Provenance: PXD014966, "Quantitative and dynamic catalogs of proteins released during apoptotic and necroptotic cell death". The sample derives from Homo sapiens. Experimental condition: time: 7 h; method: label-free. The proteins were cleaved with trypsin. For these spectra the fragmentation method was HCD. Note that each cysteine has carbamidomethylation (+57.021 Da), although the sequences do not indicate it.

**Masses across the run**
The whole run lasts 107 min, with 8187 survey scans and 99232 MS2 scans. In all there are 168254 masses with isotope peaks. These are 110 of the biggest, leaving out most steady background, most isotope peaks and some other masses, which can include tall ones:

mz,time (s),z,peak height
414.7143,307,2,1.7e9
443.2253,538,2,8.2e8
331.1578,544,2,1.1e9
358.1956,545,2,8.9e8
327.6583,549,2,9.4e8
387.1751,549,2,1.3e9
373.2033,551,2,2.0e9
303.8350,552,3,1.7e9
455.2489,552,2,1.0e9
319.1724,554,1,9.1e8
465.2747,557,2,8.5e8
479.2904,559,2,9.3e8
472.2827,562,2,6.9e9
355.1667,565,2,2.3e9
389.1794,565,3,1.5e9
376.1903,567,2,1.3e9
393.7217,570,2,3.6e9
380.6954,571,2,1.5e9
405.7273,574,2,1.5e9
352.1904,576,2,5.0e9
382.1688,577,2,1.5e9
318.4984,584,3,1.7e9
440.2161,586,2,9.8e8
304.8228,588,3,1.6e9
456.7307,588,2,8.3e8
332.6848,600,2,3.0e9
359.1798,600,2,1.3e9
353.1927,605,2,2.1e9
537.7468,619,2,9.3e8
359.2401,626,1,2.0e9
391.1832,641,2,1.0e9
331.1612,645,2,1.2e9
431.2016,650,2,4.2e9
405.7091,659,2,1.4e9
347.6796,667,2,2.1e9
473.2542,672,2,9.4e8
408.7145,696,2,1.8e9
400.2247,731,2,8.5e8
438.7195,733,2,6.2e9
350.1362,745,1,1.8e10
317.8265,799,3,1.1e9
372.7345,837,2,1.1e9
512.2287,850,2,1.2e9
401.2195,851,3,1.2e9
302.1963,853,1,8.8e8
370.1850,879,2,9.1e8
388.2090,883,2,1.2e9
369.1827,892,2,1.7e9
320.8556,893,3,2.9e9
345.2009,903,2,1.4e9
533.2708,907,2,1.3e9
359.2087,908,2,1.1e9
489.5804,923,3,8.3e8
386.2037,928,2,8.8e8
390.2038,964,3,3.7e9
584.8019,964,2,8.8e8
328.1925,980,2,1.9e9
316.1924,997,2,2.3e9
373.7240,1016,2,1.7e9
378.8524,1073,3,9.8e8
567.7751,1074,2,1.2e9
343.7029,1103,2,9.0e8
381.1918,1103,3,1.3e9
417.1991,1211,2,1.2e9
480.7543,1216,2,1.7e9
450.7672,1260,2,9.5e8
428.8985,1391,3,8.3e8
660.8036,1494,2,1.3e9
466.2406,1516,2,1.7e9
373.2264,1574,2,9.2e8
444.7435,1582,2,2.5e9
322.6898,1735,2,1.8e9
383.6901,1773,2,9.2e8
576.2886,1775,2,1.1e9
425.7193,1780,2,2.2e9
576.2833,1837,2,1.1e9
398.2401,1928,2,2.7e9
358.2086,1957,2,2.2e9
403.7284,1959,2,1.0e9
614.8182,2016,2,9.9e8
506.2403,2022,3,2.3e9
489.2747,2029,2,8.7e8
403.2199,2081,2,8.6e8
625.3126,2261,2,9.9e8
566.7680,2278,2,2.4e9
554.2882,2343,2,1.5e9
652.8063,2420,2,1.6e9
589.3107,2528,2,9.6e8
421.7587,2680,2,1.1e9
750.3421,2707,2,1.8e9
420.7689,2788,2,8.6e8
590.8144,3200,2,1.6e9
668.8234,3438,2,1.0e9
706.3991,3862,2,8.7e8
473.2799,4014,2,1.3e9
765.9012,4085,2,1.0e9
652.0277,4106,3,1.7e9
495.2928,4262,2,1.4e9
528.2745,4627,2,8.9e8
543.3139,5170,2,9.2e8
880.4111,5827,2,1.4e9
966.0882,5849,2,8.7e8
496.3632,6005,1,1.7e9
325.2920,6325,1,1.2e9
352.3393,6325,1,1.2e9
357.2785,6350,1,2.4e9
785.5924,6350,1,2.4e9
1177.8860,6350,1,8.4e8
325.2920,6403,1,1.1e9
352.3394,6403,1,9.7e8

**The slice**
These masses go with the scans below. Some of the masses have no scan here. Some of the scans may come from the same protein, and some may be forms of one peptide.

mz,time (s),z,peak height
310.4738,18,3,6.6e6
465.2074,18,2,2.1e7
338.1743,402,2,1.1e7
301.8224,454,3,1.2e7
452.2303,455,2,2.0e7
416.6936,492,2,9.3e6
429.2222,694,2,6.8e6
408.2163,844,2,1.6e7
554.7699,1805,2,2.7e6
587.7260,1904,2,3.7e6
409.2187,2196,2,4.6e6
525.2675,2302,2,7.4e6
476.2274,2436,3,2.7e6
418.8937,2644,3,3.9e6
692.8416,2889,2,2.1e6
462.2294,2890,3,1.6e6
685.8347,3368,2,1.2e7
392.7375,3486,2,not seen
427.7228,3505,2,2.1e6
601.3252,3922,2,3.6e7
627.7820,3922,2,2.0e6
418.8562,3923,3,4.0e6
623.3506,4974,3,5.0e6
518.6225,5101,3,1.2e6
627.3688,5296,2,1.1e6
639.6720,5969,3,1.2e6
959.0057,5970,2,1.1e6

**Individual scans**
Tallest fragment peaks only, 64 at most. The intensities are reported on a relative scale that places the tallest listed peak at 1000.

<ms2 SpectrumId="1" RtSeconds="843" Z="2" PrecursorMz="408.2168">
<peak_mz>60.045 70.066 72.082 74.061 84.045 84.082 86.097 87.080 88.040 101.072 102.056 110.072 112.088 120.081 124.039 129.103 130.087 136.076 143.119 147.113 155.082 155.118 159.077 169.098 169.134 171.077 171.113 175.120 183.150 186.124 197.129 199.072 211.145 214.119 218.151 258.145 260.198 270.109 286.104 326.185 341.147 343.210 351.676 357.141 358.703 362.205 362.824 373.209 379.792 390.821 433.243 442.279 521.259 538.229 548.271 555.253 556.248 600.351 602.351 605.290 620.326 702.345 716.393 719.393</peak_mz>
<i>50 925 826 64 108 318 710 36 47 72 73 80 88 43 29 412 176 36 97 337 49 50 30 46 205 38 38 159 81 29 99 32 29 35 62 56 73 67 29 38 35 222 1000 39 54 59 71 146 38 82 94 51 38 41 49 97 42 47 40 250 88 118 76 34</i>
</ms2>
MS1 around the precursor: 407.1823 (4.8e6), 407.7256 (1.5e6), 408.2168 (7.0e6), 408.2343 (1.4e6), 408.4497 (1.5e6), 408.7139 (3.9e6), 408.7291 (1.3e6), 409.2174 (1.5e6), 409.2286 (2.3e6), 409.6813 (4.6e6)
Fragment matches: 60.045 is immonium S, 70.066 is immonium P, 84.045 is immonium Q-17, 84.082 is immonium K-17, 86.097 is immonium L/I, 88.040 is immonium D, 101.072 is immonium Q, 129.103 is y1-18, 130.087 is y1-17, 147.113 is y1, 155.082 is int(PG), 159.077 is int(AS), 183.150 is a2, 211.145 is b2, 258.145 is y2-17, 270.109 is int(PGD), 341.147 is int(PGDA), 351.676 is y7^2, 362.205 is y3, 433.243 is y4, 548.271 is y5, 605.290 is y6, 702.345 is y7
Possible sequences:
* LPGDASQK [high, 99%]
Protein: mRNA-decapping enzyme 1A (DCP1A, Q9NPI6)

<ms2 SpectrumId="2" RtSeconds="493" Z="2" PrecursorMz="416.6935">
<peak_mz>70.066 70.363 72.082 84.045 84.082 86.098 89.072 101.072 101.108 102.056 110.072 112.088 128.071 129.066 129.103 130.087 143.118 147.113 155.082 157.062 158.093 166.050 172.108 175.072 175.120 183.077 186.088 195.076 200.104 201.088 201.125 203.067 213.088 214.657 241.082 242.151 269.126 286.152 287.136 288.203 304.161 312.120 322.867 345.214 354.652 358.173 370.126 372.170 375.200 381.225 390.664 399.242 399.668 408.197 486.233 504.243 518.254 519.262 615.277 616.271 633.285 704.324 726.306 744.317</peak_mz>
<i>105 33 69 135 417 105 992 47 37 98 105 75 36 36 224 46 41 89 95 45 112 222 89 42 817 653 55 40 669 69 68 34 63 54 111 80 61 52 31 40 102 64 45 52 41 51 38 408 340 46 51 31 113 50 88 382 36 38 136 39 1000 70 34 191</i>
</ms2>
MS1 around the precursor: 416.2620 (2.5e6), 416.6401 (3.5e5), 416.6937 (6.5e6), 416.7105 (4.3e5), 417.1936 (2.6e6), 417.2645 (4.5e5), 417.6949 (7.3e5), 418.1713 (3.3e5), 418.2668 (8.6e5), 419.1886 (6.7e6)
Fragment matches: 84.045 is immonium E-18, 101.072 is immonium Q, 102.056 is immonium E, 112.088 is immonium R-17, 158.093 is y1-17, 172.108 is a2, 175.120 is y1, 183.077 is b2-17, 200.104 is b2, 201.088 is int(EA), 286.152 is y2-18, 287.136 is y2-17, 304.161 is y2, 312.120 is b3-17, 358.173 is y3-17, 372.170 is y6-18^2, 375.200 is y3, 486.233 is y4-18, 504.243 is y4, 615.277 is y5-18, 633.285 is y5, 744.317 is y6-17
Possible sequences:
* AQEEAER [fairly high, 85%]

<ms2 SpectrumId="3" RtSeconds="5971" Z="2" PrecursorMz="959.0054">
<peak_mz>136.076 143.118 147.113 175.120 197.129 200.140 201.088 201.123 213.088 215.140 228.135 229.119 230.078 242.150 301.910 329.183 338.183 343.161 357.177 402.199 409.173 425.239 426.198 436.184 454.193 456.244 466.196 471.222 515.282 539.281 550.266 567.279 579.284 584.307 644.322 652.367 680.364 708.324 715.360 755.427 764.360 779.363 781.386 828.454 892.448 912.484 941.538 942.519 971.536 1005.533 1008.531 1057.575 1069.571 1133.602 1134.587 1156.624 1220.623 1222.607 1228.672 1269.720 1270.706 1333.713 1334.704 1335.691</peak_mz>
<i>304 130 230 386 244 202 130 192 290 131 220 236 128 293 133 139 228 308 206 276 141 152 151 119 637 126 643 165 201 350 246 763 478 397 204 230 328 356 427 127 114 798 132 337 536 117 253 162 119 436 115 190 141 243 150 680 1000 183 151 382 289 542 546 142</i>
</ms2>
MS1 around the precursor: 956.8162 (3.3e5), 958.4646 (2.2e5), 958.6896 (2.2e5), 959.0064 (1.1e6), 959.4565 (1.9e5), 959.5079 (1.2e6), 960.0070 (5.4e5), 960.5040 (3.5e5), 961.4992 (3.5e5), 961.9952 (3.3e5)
Fragment matches: 147.113 is y1, 200.140 is int(NL-28), 201.088 is int(AE), 201.123 is int(LS), 228.135 is int(NL), 229.119 is int(LD), 230.078 is int(DN), 242.150 is b3, 329.183 is a4, 343.161 is int(LDN), 357.177 is b4, 402.199 is y4-64, 409.173 is y3, 454.193 is b5-17, 456.244 is int(LDNL), 466.196 is y4, 471.222 is b5, 515.282 is y5-64, 567.279 is b6-17, 579.284 is y5, 584.307 is b6, 680.364 is b7-17, 708.324 is y6, 779.363 is y7, 828.454 is y8-64, 892.448 is y8, 912.484 is b9, 941.538 is y9-64, 1005.533 is y9, 1008.531 is b10-17, 1133.602 is y10, 1156.624 is y11-64, 1220.623 is y11, 1333.713 is y12
Possible sequences:
* GALDNLLSQLIAELGM(+15.99)DK [high, 99%]
Protein: E3 ubiquitin-protein ligase UBR4 (UBR4, Q5T4S7)

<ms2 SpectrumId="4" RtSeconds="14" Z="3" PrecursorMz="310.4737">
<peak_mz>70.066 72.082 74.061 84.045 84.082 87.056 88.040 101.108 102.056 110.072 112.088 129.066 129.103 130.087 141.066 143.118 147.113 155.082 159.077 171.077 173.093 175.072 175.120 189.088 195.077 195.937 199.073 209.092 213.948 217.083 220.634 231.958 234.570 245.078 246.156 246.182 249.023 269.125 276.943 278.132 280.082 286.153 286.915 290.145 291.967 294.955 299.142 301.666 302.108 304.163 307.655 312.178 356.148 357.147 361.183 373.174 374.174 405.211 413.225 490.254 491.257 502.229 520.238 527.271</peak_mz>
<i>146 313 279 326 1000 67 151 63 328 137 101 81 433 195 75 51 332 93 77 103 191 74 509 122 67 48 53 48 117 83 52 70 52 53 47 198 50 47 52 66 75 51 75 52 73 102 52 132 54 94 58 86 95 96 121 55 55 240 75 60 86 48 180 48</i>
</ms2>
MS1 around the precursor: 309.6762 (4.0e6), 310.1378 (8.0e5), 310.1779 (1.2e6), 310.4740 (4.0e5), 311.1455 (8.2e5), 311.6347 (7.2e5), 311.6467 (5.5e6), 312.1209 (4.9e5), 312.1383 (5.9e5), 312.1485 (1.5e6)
Fragment matches: 74.061 is immonium T, 84.045 is immonium E-18, 87.056 is immonium N, 88.040 is immonium D, 102.056 is immonium E, 110.072 is immonium H, 112.088 is immonium R-17, 173.093 is a2, 175.120 is y1, 299.142 is y5-17^2, 307.655 is y5^2, 312.178 is y2, 413.225 is y3, 527.271 is y4
Possible sequences:
* AEDSNTHR [fairly high, 90%]
Protein: Aspartate--tRNA ligase, cytoplasmic (DARS1, P14868)

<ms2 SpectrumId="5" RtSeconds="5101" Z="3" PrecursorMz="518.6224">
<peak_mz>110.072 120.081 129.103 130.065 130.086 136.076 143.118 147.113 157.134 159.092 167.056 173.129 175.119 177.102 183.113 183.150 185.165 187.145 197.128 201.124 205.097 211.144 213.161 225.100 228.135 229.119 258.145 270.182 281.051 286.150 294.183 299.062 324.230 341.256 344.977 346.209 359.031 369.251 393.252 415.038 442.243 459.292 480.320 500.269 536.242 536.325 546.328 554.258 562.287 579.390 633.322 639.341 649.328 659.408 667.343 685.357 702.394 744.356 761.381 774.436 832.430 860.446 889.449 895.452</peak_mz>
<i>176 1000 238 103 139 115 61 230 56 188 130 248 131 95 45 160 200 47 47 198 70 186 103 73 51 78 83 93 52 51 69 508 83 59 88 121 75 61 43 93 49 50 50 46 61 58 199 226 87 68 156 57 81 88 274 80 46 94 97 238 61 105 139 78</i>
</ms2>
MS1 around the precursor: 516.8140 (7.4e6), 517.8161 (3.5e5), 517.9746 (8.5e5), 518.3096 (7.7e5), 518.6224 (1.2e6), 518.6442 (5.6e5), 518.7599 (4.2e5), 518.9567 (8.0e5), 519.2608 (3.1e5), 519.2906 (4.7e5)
Fragment matches: 110.072 is immonium H, 129.103 is y1-18, 130.086 is y1-17, 147.113 is y1, 225.100 is b2, 258.145 is y2-17, 346.209 is y3, 459.292 is y4, 536.242 is b5-18, 546.328 is y5, 554.258 is b5, 649.328 is b6-18, 659.408 is y6, 667.343 is b6, 774.436 is y7, 895.452 is b8
Possible sequences:
* HSLSELIDISIAQK [high, 99%]
Protein: Anaphase-promoting complex subunit 5 (ANAPC5, Q9UJX4)
Likely interfering peptide: VLGVPIIVQASQAEK/3 at m/z 517.97, with 213.161 is b2, 270.182 is b3, 369.251 is b4, 562.287 is y5, 579.390 is b6, 633.322 is y6, 761.381 is y7, 860.446 is y8

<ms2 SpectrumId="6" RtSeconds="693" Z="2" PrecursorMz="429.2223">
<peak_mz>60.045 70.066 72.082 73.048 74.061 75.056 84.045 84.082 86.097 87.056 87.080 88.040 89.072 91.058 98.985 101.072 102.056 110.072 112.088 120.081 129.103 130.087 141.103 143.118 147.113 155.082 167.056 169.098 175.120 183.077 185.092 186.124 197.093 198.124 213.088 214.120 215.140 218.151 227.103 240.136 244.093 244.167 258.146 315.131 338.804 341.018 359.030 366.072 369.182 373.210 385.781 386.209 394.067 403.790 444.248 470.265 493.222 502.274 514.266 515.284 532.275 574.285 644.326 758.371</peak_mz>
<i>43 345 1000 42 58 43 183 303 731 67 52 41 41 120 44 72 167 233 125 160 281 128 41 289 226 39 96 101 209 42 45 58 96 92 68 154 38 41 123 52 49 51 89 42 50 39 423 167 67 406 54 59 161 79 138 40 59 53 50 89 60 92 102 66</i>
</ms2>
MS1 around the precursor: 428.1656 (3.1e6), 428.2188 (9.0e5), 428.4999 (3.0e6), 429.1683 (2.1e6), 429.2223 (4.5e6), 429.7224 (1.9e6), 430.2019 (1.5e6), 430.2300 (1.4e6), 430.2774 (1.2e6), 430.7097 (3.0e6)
Fragment matches: 70.066 is immonium P, 72.082 is immonium V, 84.045 is immonium E-18, 84.082 is immonium K-17, 87.056 is immonium N, 102.056 is immonium E, 129.103 is y1-18, 130.087 is y1-17, 147.113 is y1, 186.124 is a2, 197.093 is b2-17, 214.120 is b2, 240.136 is int(AAP), 258.146 is y5^2, 315.131 is int(NEA), 373.210 is y3, 444.248 is y4, 515.284 is y5, 644.326 is y6, 758.371 is y7
Possible sequences:
* VNEAAPEK [high, 99%]
Protein: E3 ubiquitin-protein ligase UBR4 (UBR4, Q5T4S7)

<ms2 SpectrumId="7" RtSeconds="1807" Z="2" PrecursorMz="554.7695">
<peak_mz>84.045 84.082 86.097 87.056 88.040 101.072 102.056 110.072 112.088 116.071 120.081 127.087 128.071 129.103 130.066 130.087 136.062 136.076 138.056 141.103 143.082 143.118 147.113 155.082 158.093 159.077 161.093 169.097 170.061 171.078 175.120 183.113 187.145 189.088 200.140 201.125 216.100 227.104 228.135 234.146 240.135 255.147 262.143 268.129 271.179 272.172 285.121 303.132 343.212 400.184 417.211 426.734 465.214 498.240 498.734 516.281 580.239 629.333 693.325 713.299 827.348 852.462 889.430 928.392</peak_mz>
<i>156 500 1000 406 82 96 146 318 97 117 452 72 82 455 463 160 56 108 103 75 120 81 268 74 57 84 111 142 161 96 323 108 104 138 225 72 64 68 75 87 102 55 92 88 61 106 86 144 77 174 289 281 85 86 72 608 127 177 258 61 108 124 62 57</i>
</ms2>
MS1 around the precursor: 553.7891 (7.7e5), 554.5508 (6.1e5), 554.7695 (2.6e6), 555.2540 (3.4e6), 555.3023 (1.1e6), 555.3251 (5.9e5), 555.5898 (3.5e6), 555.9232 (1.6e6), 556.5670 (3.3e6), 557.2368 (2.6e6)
Fragment matches: 84.082 is immonium K-17, 86.097 is immonium L/I, 87.056 is immonium N, 88.040 is immonium D, 129.103 is y1-18, 130.087 is y1-17, 147.113 is y1, 161.093 is a2, 171.078 is b2-18, 189.088 is b2, 285.121 is b3-18, 303.132 is b3, 465.214 is y4, 580.239 is y5, 693.325 is y6
Possible sequences:
* STNILDNM(+15.99)GK [high, 99%]
Protein: WD repeat and HMG-box DNA-binding protein 1 (WDHD1, O75717)

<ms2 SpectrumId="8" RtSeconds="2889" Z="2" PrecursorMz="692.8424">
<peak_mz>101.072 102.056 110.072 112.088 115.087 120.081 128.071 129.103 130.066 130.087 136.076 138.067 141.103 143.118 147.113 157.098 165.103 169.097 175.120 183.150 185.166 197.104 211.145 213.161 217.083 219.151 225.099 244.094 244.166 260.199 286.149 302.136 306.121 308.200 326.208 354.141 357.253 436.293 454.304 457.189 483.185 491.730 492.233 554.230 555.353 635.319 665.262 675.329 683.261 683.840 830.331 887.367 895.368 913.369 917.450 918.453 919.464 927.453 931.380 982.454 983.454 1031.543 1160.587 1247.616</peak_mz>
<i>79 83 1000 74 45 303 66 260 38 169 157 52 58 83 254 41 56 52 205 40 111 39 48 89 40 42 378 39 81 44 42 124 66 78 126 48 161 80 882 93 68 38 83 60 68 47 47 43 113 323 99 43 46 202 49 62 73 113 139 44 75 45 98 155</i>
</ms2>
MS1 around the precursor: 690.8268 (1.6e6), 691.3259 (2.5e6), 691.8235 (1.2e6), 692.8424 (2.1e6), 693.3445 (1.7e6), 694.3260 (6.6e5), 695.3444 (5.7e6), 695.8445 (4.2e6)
Fragment matches: 102.056 is immonium E, 110.072 is immonium H, 120.081 is immonium F, 129.103 is y1-18, 130.087 is y1-17, 147.113 is y1, 183.150 is int(PL-28), 197.104 is a2, 211.145 is int(PL), 217.083 is int(SE), 225.099 is b2, 260.199 is y2, 308.200 is int(PPL), 354.141 is b3, 357.253 is y3, 436.293 is y4-18, 454.304 is y4, 457.189 is b8-18^2, 483.185 is b4, 554.230 is b5, 555.353 is y5, 665.262 is b6-18, 683.261 is b6, 683.840 is prec-18^2, 830.331 is b7, 913.369 is b8-18, 931.380 is b8, 1031.543 is y9, 1160.587 is y10, 1247.616 is y11
Possible sequences:
* HSEEAEFTPPLK [high, 99%]
Protein: DNA-directed RNA polymerase I subunit RPA43 (POLR1F, Q3B726)

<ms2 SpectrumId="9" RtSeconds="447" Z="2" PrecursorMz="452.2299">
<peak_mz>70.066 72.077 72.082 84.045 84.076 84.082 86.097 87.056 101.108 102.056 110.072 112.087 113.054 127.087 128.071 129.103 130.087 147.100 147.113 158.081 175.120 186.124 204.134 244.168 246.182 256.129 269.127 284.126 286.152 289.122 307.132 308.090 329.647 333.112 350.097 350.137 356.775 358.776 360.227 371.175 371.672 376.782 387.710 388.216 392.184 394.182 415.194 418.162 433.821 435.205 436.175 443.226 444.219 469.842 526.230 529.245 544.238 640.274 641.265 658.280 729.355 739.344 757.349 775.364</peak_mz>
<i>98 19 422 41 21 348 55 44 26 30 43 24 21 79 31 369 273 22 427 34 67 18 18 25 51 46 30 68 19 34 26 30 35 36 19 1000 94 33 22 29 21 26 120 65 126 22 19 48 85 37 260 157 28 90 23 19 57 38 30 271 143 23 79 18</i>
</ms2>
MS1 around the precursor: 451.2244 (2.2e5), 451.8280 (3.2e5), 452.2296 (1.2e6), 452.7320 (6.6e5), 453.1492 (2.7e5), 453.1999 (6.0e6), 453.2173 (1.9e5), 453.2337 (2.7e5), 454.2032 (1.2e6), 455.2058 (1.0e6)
Fragment matches: 72.082 is immonium V, 84.045 is immonium E-18, 84.082 is immonium K-17, 87.056 is immonium N, 101.108 is immonium K, 102.056 is a1, 112.087 is immonium R-17, 129.103 is y1-18, 130.087 is y1-17, 147.113 is y1, 246.182 is y2, 269.127 is b2-17, 286.152 is b2, 329.647 is b5^2, 360.227 is y3, 387.710 is y6^2, 415.194 is b3, 443.226 is prec-18^2, 526.230 is b4-18, 544.238 is b4, 640.274 is b5-18, 658.280 is b5, 729.355 is a6, 739.344 is b6-18, 757.349 is b6
Possible sequences:
* EREENVK [high, 99%]
Protein: Cullin-associated NEDD8-dissociated protein 1 (CAND1, Q86VP6) (or a close relative)

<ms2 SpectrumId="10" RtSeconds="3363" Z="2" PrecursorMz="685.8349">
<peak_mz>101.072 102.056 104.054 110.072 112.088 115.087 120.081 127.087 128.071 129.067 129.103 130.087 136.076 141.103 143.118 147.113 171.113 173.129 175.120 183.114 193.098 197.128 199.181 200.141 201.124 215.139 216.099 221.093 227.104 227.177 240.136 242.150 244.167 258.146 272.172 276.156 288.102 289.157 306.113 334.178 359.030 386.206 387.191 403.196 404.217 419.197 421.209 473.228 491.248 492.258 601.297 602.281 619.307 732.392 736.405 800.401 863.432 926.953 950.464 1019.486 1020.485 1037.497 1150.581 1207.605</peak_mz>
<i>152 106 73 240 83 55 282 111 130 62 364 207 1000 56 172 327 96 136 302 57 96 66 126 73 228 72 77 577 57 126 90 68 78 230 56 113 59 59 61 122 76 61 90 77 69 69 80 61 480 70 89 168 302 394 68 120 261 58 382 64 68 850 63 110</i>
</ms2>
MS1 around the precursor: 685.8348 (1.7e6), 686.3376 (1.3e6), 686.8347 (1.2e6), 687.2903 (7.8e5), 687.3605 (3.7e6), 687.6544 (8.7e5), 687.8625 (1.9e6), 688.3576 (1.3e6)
Fragment matches: 101.072 is immonium Q, 102.056 is immonium E, 104.054 is immonium M, 129.103 is y1-18, 130.087 is y1-17, 136.076 is immonium Y, 143.118 is int(GI-28), 147.113 is y1, 171.113 is int(GI), 173.129 is int(IS-28), 183.114 is int(IS-18), 193.098 is a2, 201.124 is int(IS), 216.099 is int(QS), 221.093 is b2, 242.150 is int(IQ), 258.146 is y2-18, 276.156 is y2, 288.102 is int(SSM-18), 306.113 is int(SSM), 334.178 is b3, 386.206 is y3-18, 387.191 is y3-17, 403.196 is b4-18, 404.217 is y3, 419.197 is int(ISSM), 421.209 is b4, 491.248 is y4, 601.297 is y5-18, 602.281 is y5-17, 619.307 is y5, 732.392 is y6, 863.432 is y7, 950.464 is y8, 1019.486 is y9-18, 1020.485 is y9-18+i, 1037.497 is y9, 1150.581 is y10, 1207.605 is y11
Possible sequences:
* YGISSMIQSQEK [high, 99%]
Protein: Aspartate--tRNA ligase, cytoplasmic (DARS1, P14868)

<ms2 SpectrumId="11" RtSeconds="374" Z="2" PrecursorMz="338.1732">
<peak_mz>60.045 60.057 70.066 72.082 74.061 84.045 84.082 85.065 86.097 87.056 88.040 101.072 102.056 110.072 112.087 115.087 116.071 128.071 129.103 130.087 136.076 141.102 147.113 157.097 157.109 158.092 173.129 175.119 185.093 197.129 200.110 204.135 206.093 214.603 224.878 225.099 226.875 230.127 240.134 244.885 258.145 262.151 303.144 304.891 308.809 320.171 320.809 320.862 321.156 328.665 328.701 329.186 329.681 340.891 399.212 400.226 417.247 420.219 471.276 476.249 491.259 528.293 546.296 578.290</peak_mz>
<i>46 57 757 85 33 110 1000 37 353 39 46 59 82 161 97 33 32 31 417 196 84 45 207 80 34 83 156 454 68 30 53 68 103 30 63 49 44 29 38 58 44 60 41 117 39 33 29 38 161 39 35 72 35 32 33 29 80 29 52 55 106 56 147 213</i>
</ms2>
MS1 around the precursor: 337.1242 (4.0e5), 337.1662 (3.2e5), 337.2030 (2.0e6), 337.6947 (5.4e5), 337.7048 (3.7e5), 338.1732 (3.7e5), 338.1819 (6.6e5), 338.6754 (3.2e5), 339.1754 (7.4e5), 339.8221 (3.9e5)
Fragment matches: 60.045 is immonium S, 70.066 is immonium P, 112.087 is immonium R-17, 157.097 is a2, 157.109 is y1-18, 158.092 is y1-17, 175.119 is y1, 185.093 is b2, 262.151 is y2, 420.219 is y4, 491.259 is y5, 578.290 is y6
Possible sequences:
* PSASASR [high, 98%]
Protein: Aspartate--tRNA ligase, cytoplasmic (DARS1, P14868) (or a close relative)

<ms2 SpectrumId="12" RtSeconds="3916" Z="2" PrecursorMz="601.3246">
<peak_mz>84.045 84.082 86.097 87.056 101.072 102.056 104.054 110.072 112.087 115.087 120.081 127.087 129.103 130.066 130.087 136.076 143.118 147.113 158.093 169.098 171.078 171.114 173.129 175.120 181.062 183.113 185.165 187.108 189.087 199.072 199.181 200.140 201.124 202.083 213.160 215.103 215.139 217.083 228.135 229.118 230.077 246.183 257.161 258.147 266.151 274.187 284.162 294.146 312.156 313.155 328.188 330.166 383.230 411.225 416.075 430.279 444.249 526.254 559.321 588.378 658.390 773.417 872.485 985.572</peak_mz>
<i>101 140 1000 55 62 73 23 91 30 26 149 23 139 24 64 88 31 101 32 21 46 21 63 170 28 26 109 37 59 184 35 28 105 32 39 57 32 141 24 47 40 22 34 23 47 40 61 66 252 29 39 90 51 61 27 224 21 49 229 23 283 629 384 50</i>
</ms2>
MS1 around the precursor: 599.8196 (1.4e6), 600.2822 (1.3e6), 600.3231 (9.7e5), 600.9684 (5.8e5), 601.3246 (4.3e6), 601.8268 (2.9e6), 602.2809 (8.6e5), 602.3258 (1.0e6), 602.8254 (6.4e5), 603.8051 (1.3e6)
Fragment matches: 84.045 is immonium E-18, 86.097 is immonium L/I, 102.056 is a1, 112.087 is immonium R-17, 158.093 is y1-17, 173.129 is int(SI-28), 175.120 is y1, 183.113 is int(SI-18), 185.165 is int(IV-28), 187.108 is int(VD-28), 189.087 is a2, 199.072 is b2-18, 201.124 is int(SI), 213.160 is int(IV), 215.103 is int(VD), 217.083 is b2, 229.118 is int(VE), 257.161 is y2-17, 274.187 is y2, 312.156 is b3-18, 328.188 is int(IVD), 330.166 is b3, 411.225 is b4-18, 430.279 is y4, 526.254 is b5-18, 559.321 is y5, 658.390 is y6, 773.417 is y7, 872.485 is y8, 985.572 is y9
Possible sequences:
* ESIVDVEGVVR [high, 99%]
Protein: Aspartate--tRNA ligase, cytoplasmic (DARS1, P14868)

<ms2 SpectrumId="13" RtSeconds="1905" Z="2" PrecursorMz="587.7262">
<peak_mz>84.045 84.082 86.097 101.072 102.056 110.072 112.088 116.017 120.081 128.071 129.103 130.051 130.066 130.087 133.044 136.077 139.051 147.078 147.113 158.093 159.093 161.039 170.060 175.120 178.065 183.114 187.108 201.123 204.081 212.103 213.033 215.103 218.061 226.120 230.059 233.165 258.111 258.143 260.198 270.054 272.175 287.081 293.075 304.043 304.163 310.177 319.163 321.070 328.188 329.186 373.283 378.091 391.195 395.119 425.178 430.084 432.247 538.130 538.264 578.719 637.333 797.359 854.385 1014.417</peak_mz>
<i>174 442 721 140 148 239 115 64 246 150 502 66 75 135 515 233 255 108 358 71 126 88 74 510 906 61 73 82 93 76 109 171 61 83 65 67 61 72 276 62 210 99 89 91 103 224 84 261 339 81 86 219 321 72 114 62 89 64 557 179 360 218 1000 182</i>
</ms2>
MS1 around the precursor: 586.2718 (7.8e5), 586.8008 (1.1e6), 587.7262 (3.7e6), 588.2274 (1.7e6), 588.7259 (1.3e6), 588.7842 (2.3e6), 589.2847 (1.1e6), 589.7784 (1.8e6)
Fragment matches: 84.045 is immonium E-18, 102.056 is immonium E, 112.088 is immonium R-17, 120.081 is immonium F, 133.044 is a1, 158.093 is y1-17, 175.120 is y1, 293.075 is a2, 304.163 is y2, 321.070 is b2, 378.091 is b3, 391.195 is y3, 538.264 is y4, 578.719 is prec-18^2, 637.333 is y5, 797.359 is y6, 854.385 is y7, 1014.417 is y8
Possible sequences:
* CCGCVFSER [high, 99%]
Protein: Replication termination factor 2 (RTF2, Q9BY42)

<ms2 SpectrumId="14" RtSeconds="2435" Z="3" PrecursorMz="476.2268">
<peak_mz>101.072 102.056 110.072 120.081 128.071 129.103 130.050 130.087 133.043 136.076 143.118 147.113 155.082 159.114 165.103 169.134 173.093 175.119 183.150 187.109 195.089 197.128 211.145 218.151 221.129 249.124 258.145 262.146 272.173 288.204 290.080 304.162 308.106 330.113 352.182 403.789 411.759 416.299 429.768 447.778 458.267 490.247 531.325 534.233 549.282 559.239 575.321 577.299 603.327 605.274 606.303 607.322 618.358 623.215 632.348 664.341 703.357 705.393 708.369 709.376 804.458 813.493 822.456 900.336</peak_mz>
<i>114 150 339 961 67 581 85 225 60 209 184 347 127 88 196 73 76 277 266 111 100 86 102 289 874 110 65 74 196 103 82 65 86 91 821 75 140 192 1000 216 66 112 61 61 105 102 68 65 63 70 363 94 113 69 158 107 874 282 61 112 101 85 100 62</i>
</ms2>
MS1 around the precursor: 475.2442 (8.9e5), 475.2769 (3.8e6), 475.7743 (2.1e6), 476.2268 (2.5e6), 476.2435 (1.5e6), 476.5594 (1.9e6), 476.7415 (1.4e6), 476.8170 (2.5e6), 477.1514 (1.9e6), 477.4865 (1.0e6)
Fragment matches: 102.056 is immonium E, 120.081 is immonium F, 129.103 is y1-18, 130.087 is y1-17, 133.043 is immonium C(cam), 147.113 is y1, 308.106 is b2, 416.299 is y3, 531.325 is y4, 618.358 is y5, 623.215 is b5, 705.393 is y6, 804.458 is y7
Possible sequences:
* FCEADVSSDLRK [high, 99%]
Protein: Histone PARylation factor 1 (HPF1, Q9NWY4) (or a close relative)

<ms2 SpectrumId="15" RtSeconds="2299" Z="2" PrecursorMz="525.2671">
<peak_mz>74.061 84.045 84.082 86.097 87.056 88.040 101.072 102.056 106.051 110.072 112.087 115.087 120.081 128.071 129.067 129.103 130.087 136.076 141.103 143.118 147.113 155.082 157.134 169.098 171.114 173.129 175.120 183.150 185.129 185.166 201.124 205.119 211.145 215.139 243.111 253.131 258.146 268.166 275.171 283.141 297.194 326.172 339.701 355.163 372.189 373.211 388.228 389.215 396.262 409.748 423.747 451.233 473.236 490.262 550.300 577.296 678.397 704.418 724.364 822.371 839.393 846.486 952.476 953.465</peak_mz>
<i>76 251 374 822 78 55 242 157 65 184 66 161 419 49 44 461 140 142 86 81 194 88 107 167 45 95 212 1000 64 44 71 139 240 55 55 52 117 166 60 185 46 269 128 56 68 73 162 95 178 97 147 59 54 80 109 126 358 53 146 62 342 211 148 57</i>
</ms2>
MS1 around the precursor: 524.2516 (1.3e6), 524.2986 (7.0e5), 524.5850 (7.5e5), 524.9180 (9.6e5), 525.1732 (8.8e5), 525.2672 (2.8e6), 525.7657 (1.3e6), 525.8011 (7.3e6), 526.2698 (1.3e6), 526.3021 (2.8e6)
Fragment matches: 74.061 is immonium T, 84.045 is immonium Q-17, 84.082 is immonium K-17, 86.097 is immonium L/I, 87.056 is immonium N, 88.040 is immonium D, 101.072 is immonium Q, 120.081 is immonium F, 129.103 is y1-18, 130.087 is y1-17, 147.113 is y1, 183.150 is a2, 211.145 is b2, 243.111 is int(NQ), 258.146 is y2-17, 275.171 is y2, 326.172 is b3, 372.189 is y3-17, 389.215 is y3, 473.236 is b4, 490.262 is y4, 577.296 is y5, 724.364 is y6, 822.371 is y7-17, 839.393 is y7, 952.476 is y8
Possible sequences:
* PLDFSTNQK [high, 99%]
Protein: WD repeat and HMG-box DNA-binding protein 1 (WDHD1, O75717)

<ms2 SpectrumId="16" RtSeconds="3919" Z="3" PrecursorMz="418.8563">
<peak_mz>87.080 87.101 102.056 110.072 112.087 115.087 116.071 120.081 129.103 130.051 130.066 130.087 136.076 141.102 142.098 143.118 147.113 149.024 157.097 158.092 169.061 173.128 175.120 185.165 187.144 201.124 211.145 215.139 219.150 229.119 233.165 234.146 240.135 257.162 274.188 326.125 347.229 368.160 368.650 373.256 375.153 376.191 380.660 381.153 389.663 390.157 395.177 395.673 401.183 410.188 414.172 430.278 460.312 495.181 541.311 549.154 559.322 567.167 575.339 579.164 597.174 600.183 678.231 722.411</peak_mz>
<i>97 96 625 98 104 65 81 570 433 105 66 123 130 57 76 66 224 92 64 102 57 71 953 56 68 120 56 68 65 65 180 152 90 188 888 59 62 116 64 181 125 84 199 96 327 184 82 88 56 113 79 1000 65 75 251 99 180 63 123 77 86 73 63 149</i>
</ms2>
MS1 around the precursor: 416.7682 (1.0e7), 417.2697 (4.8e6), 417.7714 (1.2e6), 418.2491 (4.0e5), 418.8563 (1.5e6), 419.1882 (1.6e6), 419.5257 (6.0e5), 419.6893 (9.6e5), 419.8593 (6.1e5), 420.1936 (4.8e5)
Compared with scan 12, this peptide measures about 52.91 Da heavier. Shared peaks include scan 12's y1, y2, y4 and y5.
Fragment matches: 102.056 is a1, 112.087 is immonium R-17, 129.103 is int(GV-28), 157.097 is int(GV), 158.092 is y1-17, 173.128 is int(SI-28), 175.120 is y1, 201.124 is int(SI), 229.119 is int(VE), 257.162 is y2-17, 274.188 is y2, 373.256 is y3, 430.278 is y4, 541.311 is y5-18, 559.322 is y5, 579.164 is b5-18, 597.174 is b5, 678.231 is b6-18
Possible sequences:
* ESIVDVEGVVR, carrying an iron(III) ion in place of three protons (+52.911 Da) at an undetermined site [fairly high, 90%]
Protein: Aspartate--tRNA ligase, cytoplasmic (DARS1, P14868)

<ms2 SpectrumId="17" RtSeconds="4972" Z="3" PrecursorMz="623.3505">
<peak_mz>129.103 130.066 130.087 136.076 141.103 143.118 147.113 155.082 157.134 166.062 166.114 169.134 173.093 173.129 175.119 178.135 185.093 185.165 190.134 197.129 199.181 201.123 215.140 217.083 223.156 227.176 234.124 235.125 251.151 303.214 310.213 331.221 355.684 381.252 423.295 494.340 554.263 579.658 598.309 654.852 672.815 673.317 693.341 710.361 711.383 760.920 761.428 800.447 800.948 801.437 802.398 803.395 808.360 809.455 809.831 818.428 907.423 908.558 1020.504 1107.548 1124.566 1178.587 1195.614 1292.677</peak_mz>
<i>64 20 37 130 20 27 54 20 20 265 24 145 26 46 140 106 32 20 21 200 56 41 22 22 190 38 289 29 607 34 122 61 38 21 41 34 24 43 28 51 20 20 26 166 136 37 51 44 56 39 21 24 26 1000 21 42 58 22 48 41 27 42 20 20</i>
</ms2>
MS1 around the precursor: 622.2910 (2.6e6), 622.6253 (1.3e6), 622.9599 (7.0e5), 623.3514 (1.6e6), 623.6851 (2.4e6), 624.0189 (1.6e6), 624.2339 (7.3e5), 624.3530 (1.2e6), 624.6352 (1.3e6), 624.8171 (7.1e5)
Fragment matches: 136.076 is immonium Y, 166.114 is y2^2, 169.134 is int(PV-28), 173.129 is int(SI-28), 175.119 is y1, 197.129 is int(PV), 199.181 is int(IL-28), 201.123 is int(SI), 223.156 is a2, 227.176 is int(IL), 251.151 is b2, 310.213 is int(PVI), 331.221 is y2, 355.684 is y5^2, 423.295 is int(PVIL), 598.309 is y10^2, 654.852 is y11^2, 710.361 is y5, 760.920 is y13^2, 761.428 is y13^2+i, 800.447 is y14-18^2, 800.948 is y14-17^2, 808.360 is y6-17, 809.455 is y14^2, 907.423 is y7-17, 1020.504 is y8-17, 1107.548 is y9-17, 1124.566 is y9, 1178.587 is y10-17, 1195.614 is y10
Possible sequences:
* LHPVILASIVDSYERR [high, 99%]
Protein: Eukaryotic translation initiation factor 3 subunit F (EIF3F, O00303)

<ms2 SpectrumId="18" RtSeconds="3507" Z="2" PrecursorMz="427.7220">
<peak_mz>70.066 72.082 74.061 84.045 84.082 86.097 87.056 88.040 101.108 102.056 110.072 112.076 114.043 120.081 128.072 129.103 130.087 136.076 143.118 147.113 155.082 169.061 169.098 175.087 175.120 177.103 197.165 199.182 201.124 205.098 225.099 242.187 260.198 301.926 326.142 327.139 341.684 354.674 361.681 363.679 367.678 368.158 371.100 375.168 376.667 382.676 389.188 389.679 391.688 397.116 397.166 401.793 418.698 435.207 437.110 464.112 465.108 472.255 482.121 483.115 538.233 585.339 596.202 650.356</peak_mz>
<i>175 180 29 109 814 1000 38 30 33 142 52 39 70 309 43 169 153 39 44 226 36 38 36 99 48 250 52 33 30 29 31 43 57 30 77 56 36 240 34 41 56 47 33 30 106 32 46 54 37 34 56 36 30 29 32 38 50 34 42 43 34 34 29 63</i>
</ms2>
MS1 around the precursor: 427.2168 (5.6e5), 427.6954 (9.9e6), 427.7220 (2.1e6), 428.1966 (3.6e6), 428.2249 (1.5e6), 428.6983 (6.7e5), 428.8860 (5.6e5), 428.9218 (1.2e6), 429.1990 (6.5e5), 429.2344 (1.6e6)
Fragment matches: none made
Possible sequences: unidentified

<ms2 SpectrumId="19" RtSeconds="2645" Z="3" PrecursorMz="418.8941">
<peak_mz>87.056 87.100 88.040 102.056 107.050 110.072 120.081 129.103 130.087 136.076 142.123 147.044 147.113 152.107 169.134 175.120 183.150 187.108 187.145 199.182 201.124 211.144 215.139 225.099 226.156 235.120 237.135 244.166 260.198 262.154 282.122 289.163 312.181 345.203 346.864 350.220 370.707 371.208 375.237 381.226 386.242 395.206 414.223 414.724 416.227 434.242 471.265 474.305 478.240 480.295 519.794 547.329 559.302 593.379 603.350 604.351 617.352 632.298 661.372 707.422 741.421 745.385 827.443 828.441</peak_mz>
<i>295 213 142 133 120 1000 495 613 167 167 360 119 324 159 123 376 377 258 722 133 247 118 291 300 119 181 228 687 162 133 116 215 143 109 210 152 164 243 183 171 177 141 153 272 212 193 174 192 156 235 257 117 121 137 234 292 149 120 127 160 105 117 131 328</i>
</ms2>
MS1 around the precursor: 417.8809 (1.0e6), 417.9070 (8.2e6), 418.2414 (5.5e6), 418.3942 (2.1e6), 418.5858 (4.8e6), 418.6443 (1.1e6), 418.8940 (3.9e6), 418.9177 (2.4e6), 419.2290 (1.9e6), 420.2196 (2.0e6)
Fragment matches: 88.040 is immonium D, 102.056 is immonium E, 110.072 is immonium H, 129.103 is y1-18, 130.087 is y1-17, 147.113 is y1, 225.099 is b2, 260.198 is y2, 371.208 is y7-18^2, 395.206 is b4, 478.240 is b5-18, 617.352 is y5, 741.421 is y7-18
Possible sequences:
* HSVATAADLELK [high, 99%]
Protein: Proteasome adapter and scaffold protein ECM29 (ECPAS, Q5VYK3)
Likely interfering peptide: LTPLSHEVISR/3 at m/z 417.91, with 175.120 is y1, 215.139 is b2, 262.154 is y2, 375.237 is y3, 474.305 is y4, 603.350 is y5, 827.443 is y7

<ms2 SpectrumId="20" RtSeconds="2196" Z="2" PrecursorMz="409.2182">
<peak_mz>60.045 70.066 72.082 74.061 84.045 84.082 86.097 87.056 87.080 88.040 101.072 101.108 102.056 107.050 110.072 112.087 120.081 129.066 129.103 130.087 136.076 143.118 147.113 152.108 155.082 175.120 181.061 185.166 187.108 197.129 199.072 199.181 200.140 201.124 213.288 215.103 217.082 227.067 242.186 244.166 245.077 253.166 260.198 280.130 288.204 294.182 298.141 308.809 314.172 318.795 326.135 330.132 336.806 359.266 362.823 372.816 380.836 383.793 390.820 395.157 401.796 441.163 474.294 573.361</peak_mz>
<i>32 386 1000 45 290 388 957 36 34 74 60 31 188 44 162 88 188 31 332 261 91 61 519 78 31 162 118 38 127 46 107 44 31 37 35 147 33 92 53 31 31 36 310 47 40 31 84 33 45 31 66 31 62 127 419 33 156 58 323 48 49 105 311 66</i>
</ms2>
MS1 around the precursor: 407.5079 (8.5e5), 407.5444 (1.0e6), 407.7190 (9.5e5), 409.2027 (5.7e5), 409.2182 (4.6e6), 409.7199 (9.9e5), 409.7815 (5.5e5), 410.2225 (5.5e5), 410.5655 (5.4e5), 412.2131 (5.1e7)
Fragment matches: 72.082 is immonium V, 84.045 is immonium E-18, 84.082 is immonium K-17, 86.097 is immonium L/I, 88.040 is immonium D, 101.108 is immonium K, 102.056 is a1, 129.103 is y1-18, 130.087 is y1-17, 147.113 is y1, 187.108 is int(DV-28), 215.103 is int(DV), 217.082 is a2, 227.067 is b2-18, 242.186 is y2-18, 245.077 is b2, 260.198 is y2, 314.172 is int(VDV), 326.135 is b3-18, 330.132 is int(DVD), 359.266 is y3, 441.163 is b4-18, 474.294 is y4, 573.361 is y5
Possible sequences:
* EDVDVLK [high, 99%]
Protein: Replication termination factor 2 (RTF2, Q9BY42)

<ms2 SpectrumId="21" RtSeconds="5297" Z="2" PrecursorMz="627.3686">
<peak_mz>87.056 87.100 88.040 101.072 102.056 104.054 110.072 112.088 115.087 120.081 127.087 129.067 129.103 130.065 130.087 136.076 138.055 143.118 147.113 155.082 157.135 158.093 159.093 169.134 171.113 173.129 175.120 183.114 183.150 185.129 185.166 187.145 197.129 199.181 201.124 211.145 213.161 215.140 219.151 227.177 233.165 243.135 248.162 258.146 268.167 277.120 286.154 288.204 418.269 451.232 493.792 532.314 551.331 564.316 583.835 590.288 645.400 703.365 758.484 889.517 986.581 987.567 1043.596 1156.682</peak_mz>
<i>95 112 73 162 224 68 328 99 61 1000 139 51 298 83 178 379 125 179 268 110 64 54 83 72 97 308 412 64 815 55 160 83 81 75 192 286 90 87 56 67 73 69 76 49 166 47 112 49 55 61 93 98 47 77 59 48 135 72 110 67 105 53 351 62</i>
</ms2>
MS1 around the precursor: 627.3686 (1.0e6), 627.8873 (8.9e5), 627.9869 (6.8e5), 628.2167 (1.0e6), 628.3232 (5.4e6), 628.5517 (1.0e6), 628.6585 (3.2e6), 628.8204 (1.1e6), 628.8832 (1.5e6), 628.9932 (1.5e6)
Fragment matches: 87.056 is immonium N, 104.054 is immonium M, 129.103 is y1-18, 130.087 is y1-17, 147.113 is y1, 183.150 is a2, 211.145 is b2, 248.162 is y2, 268.167 is b3, 418.269 is y4, 493.792 is y9^2, 532.314 is y5, 645.400 is y6, 758.484 is y7, 889.517 is y8, 986.581 is y9, 1043.596 is y10, 1156.682 is y11
Possible sequences:
* PLGPMLLNGLTK [high, 99%]
Protein: Proteasome adapter and scaffold protein ECM29 (ECPAS, Q5VYK3)

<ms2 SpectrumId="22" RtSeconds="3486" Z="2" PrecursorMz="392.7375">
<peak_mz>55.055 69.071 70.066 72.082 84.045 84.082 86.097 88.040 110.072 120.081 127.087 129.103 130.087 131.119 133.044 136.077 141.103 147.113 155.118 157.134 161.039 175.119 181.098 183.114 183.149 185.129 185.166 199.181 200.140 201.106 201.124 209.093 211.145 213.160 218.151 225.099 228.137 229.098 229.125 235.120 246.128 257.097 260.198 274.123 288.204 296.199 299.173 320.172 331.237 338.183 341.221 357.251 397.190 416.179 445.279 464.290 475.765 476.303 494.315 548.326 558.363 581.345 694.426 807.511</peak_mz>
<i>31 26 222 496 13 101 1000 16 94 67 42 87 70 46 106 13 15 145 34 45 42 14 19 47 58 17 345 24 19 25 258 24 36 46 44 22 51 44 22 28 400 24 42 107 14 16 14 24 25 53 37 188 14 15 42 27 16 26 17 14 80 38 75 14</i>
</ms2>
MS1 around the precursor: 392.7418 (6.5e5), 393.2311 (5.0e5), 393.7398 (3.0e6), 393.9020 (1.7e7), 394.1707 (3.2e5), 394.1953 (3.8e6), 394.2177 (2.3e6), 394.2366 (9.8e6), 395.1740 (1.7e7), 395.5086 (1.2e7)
Fragment matches: none made
Possible sequences: unidentified

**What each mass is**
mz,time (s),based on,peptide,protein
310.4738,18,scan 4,AEDSNTHR,DARS1
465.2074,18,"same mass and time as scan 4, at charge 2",AEDSNTHR,DARS1
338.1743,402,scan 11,PSASASR,DARS1 (or a close relative)
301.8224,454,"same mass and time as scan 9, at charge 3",EREENVK,CAND1 (or a close relative)
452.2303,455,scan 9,EREENVK,CAND1 (or a close relative)
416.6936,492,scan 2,AQEEAER,-
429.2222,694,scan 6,VNEAAPEK,UBR4
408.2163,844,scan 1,LPGDASQK,DCP1A
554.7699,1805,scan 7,STNILDNM(+15.99)GK,WDHD1
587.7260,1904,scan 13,CCGCVFSER,RTF2
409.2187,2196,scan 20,EDVDVLK,RTF2
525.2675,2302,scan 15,PLDFSTNQK,WDHD1
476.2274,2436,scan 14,FCEADVSSDLRK,HPF1 (or a close relative)
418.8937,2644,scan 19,HSVATAADLELK,ECPAS
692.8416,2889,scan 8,HSEEAEFTPPLK,POLR1F
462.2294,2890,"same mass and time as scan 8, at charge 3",HSEEAEFTPPLK,POLR1F
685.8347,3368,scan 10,YGISSMIQSQEK,DARS1
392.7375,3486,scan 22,not assigned,-
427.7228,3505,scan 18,not assigned,-
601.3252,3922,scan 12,ESIVDVEGVVR,DARS1
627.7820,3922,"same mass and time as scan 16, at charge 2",ESIVDVEGVVR with an iron(III) ion in place of three protons (+52.911 Da); the site is not settled,DARS1
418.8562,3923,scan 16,ESIVDVEGVVR + an iron(III) ion in place of three protons (+52.911 Da) (site open),DARS1
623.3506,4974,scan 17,LHPVILASIVDSYERR,EIF3F
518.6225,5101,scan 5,HSLSELIDISIAQK,ANAPC5
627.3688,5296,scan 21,PLGPMLLNGLTK,ECPAS
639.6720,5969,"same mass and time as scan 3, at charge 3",GALDNLLSQLIAELGM(+15.99)DK,UBR4
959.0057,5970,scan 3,GALDNLLSQLIAELGM(+15.99)DK,UBR4

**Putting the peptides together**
- Scans 3 and 6: 2 peptides of E3 ubiquitin-protein ligase UBR4 (UBR4, Q5T4S7). These scans cover residues 3019-3036 and 3767-3774 of its 5183 residues.
- Scans 4, 10, 11, 12 and 16: 4 peptides of Aspartate--tRNA ligase, cytoplasmic (DARS1, P14868). These scans cover residues 2-8, 29-40, 111-121 and 274-281 of its 501 residues. 1 of the peptides could also come from a close relative.
- Scans 7 and 15: 2 peptides of WD repeat and HMG-box DNA-binding protein 1 (WDHD1, O75717). These scans cover residues 932-941 and 1112-1120 of its 1129 residues.
- Scans 13 and 20: 2 peptides of Replication termination factor 2 (RTF2, Q9BY42). These scans cover residues 139-147 and 177-183 of its 306 residues.
- Scans 19 and 21: 2 peptides of Proteasome adapter and scaffold protein ECM29 (ECPAS, Q5VYK3). These scans cover residues 274-285 and 393-404 of its 1845 residues.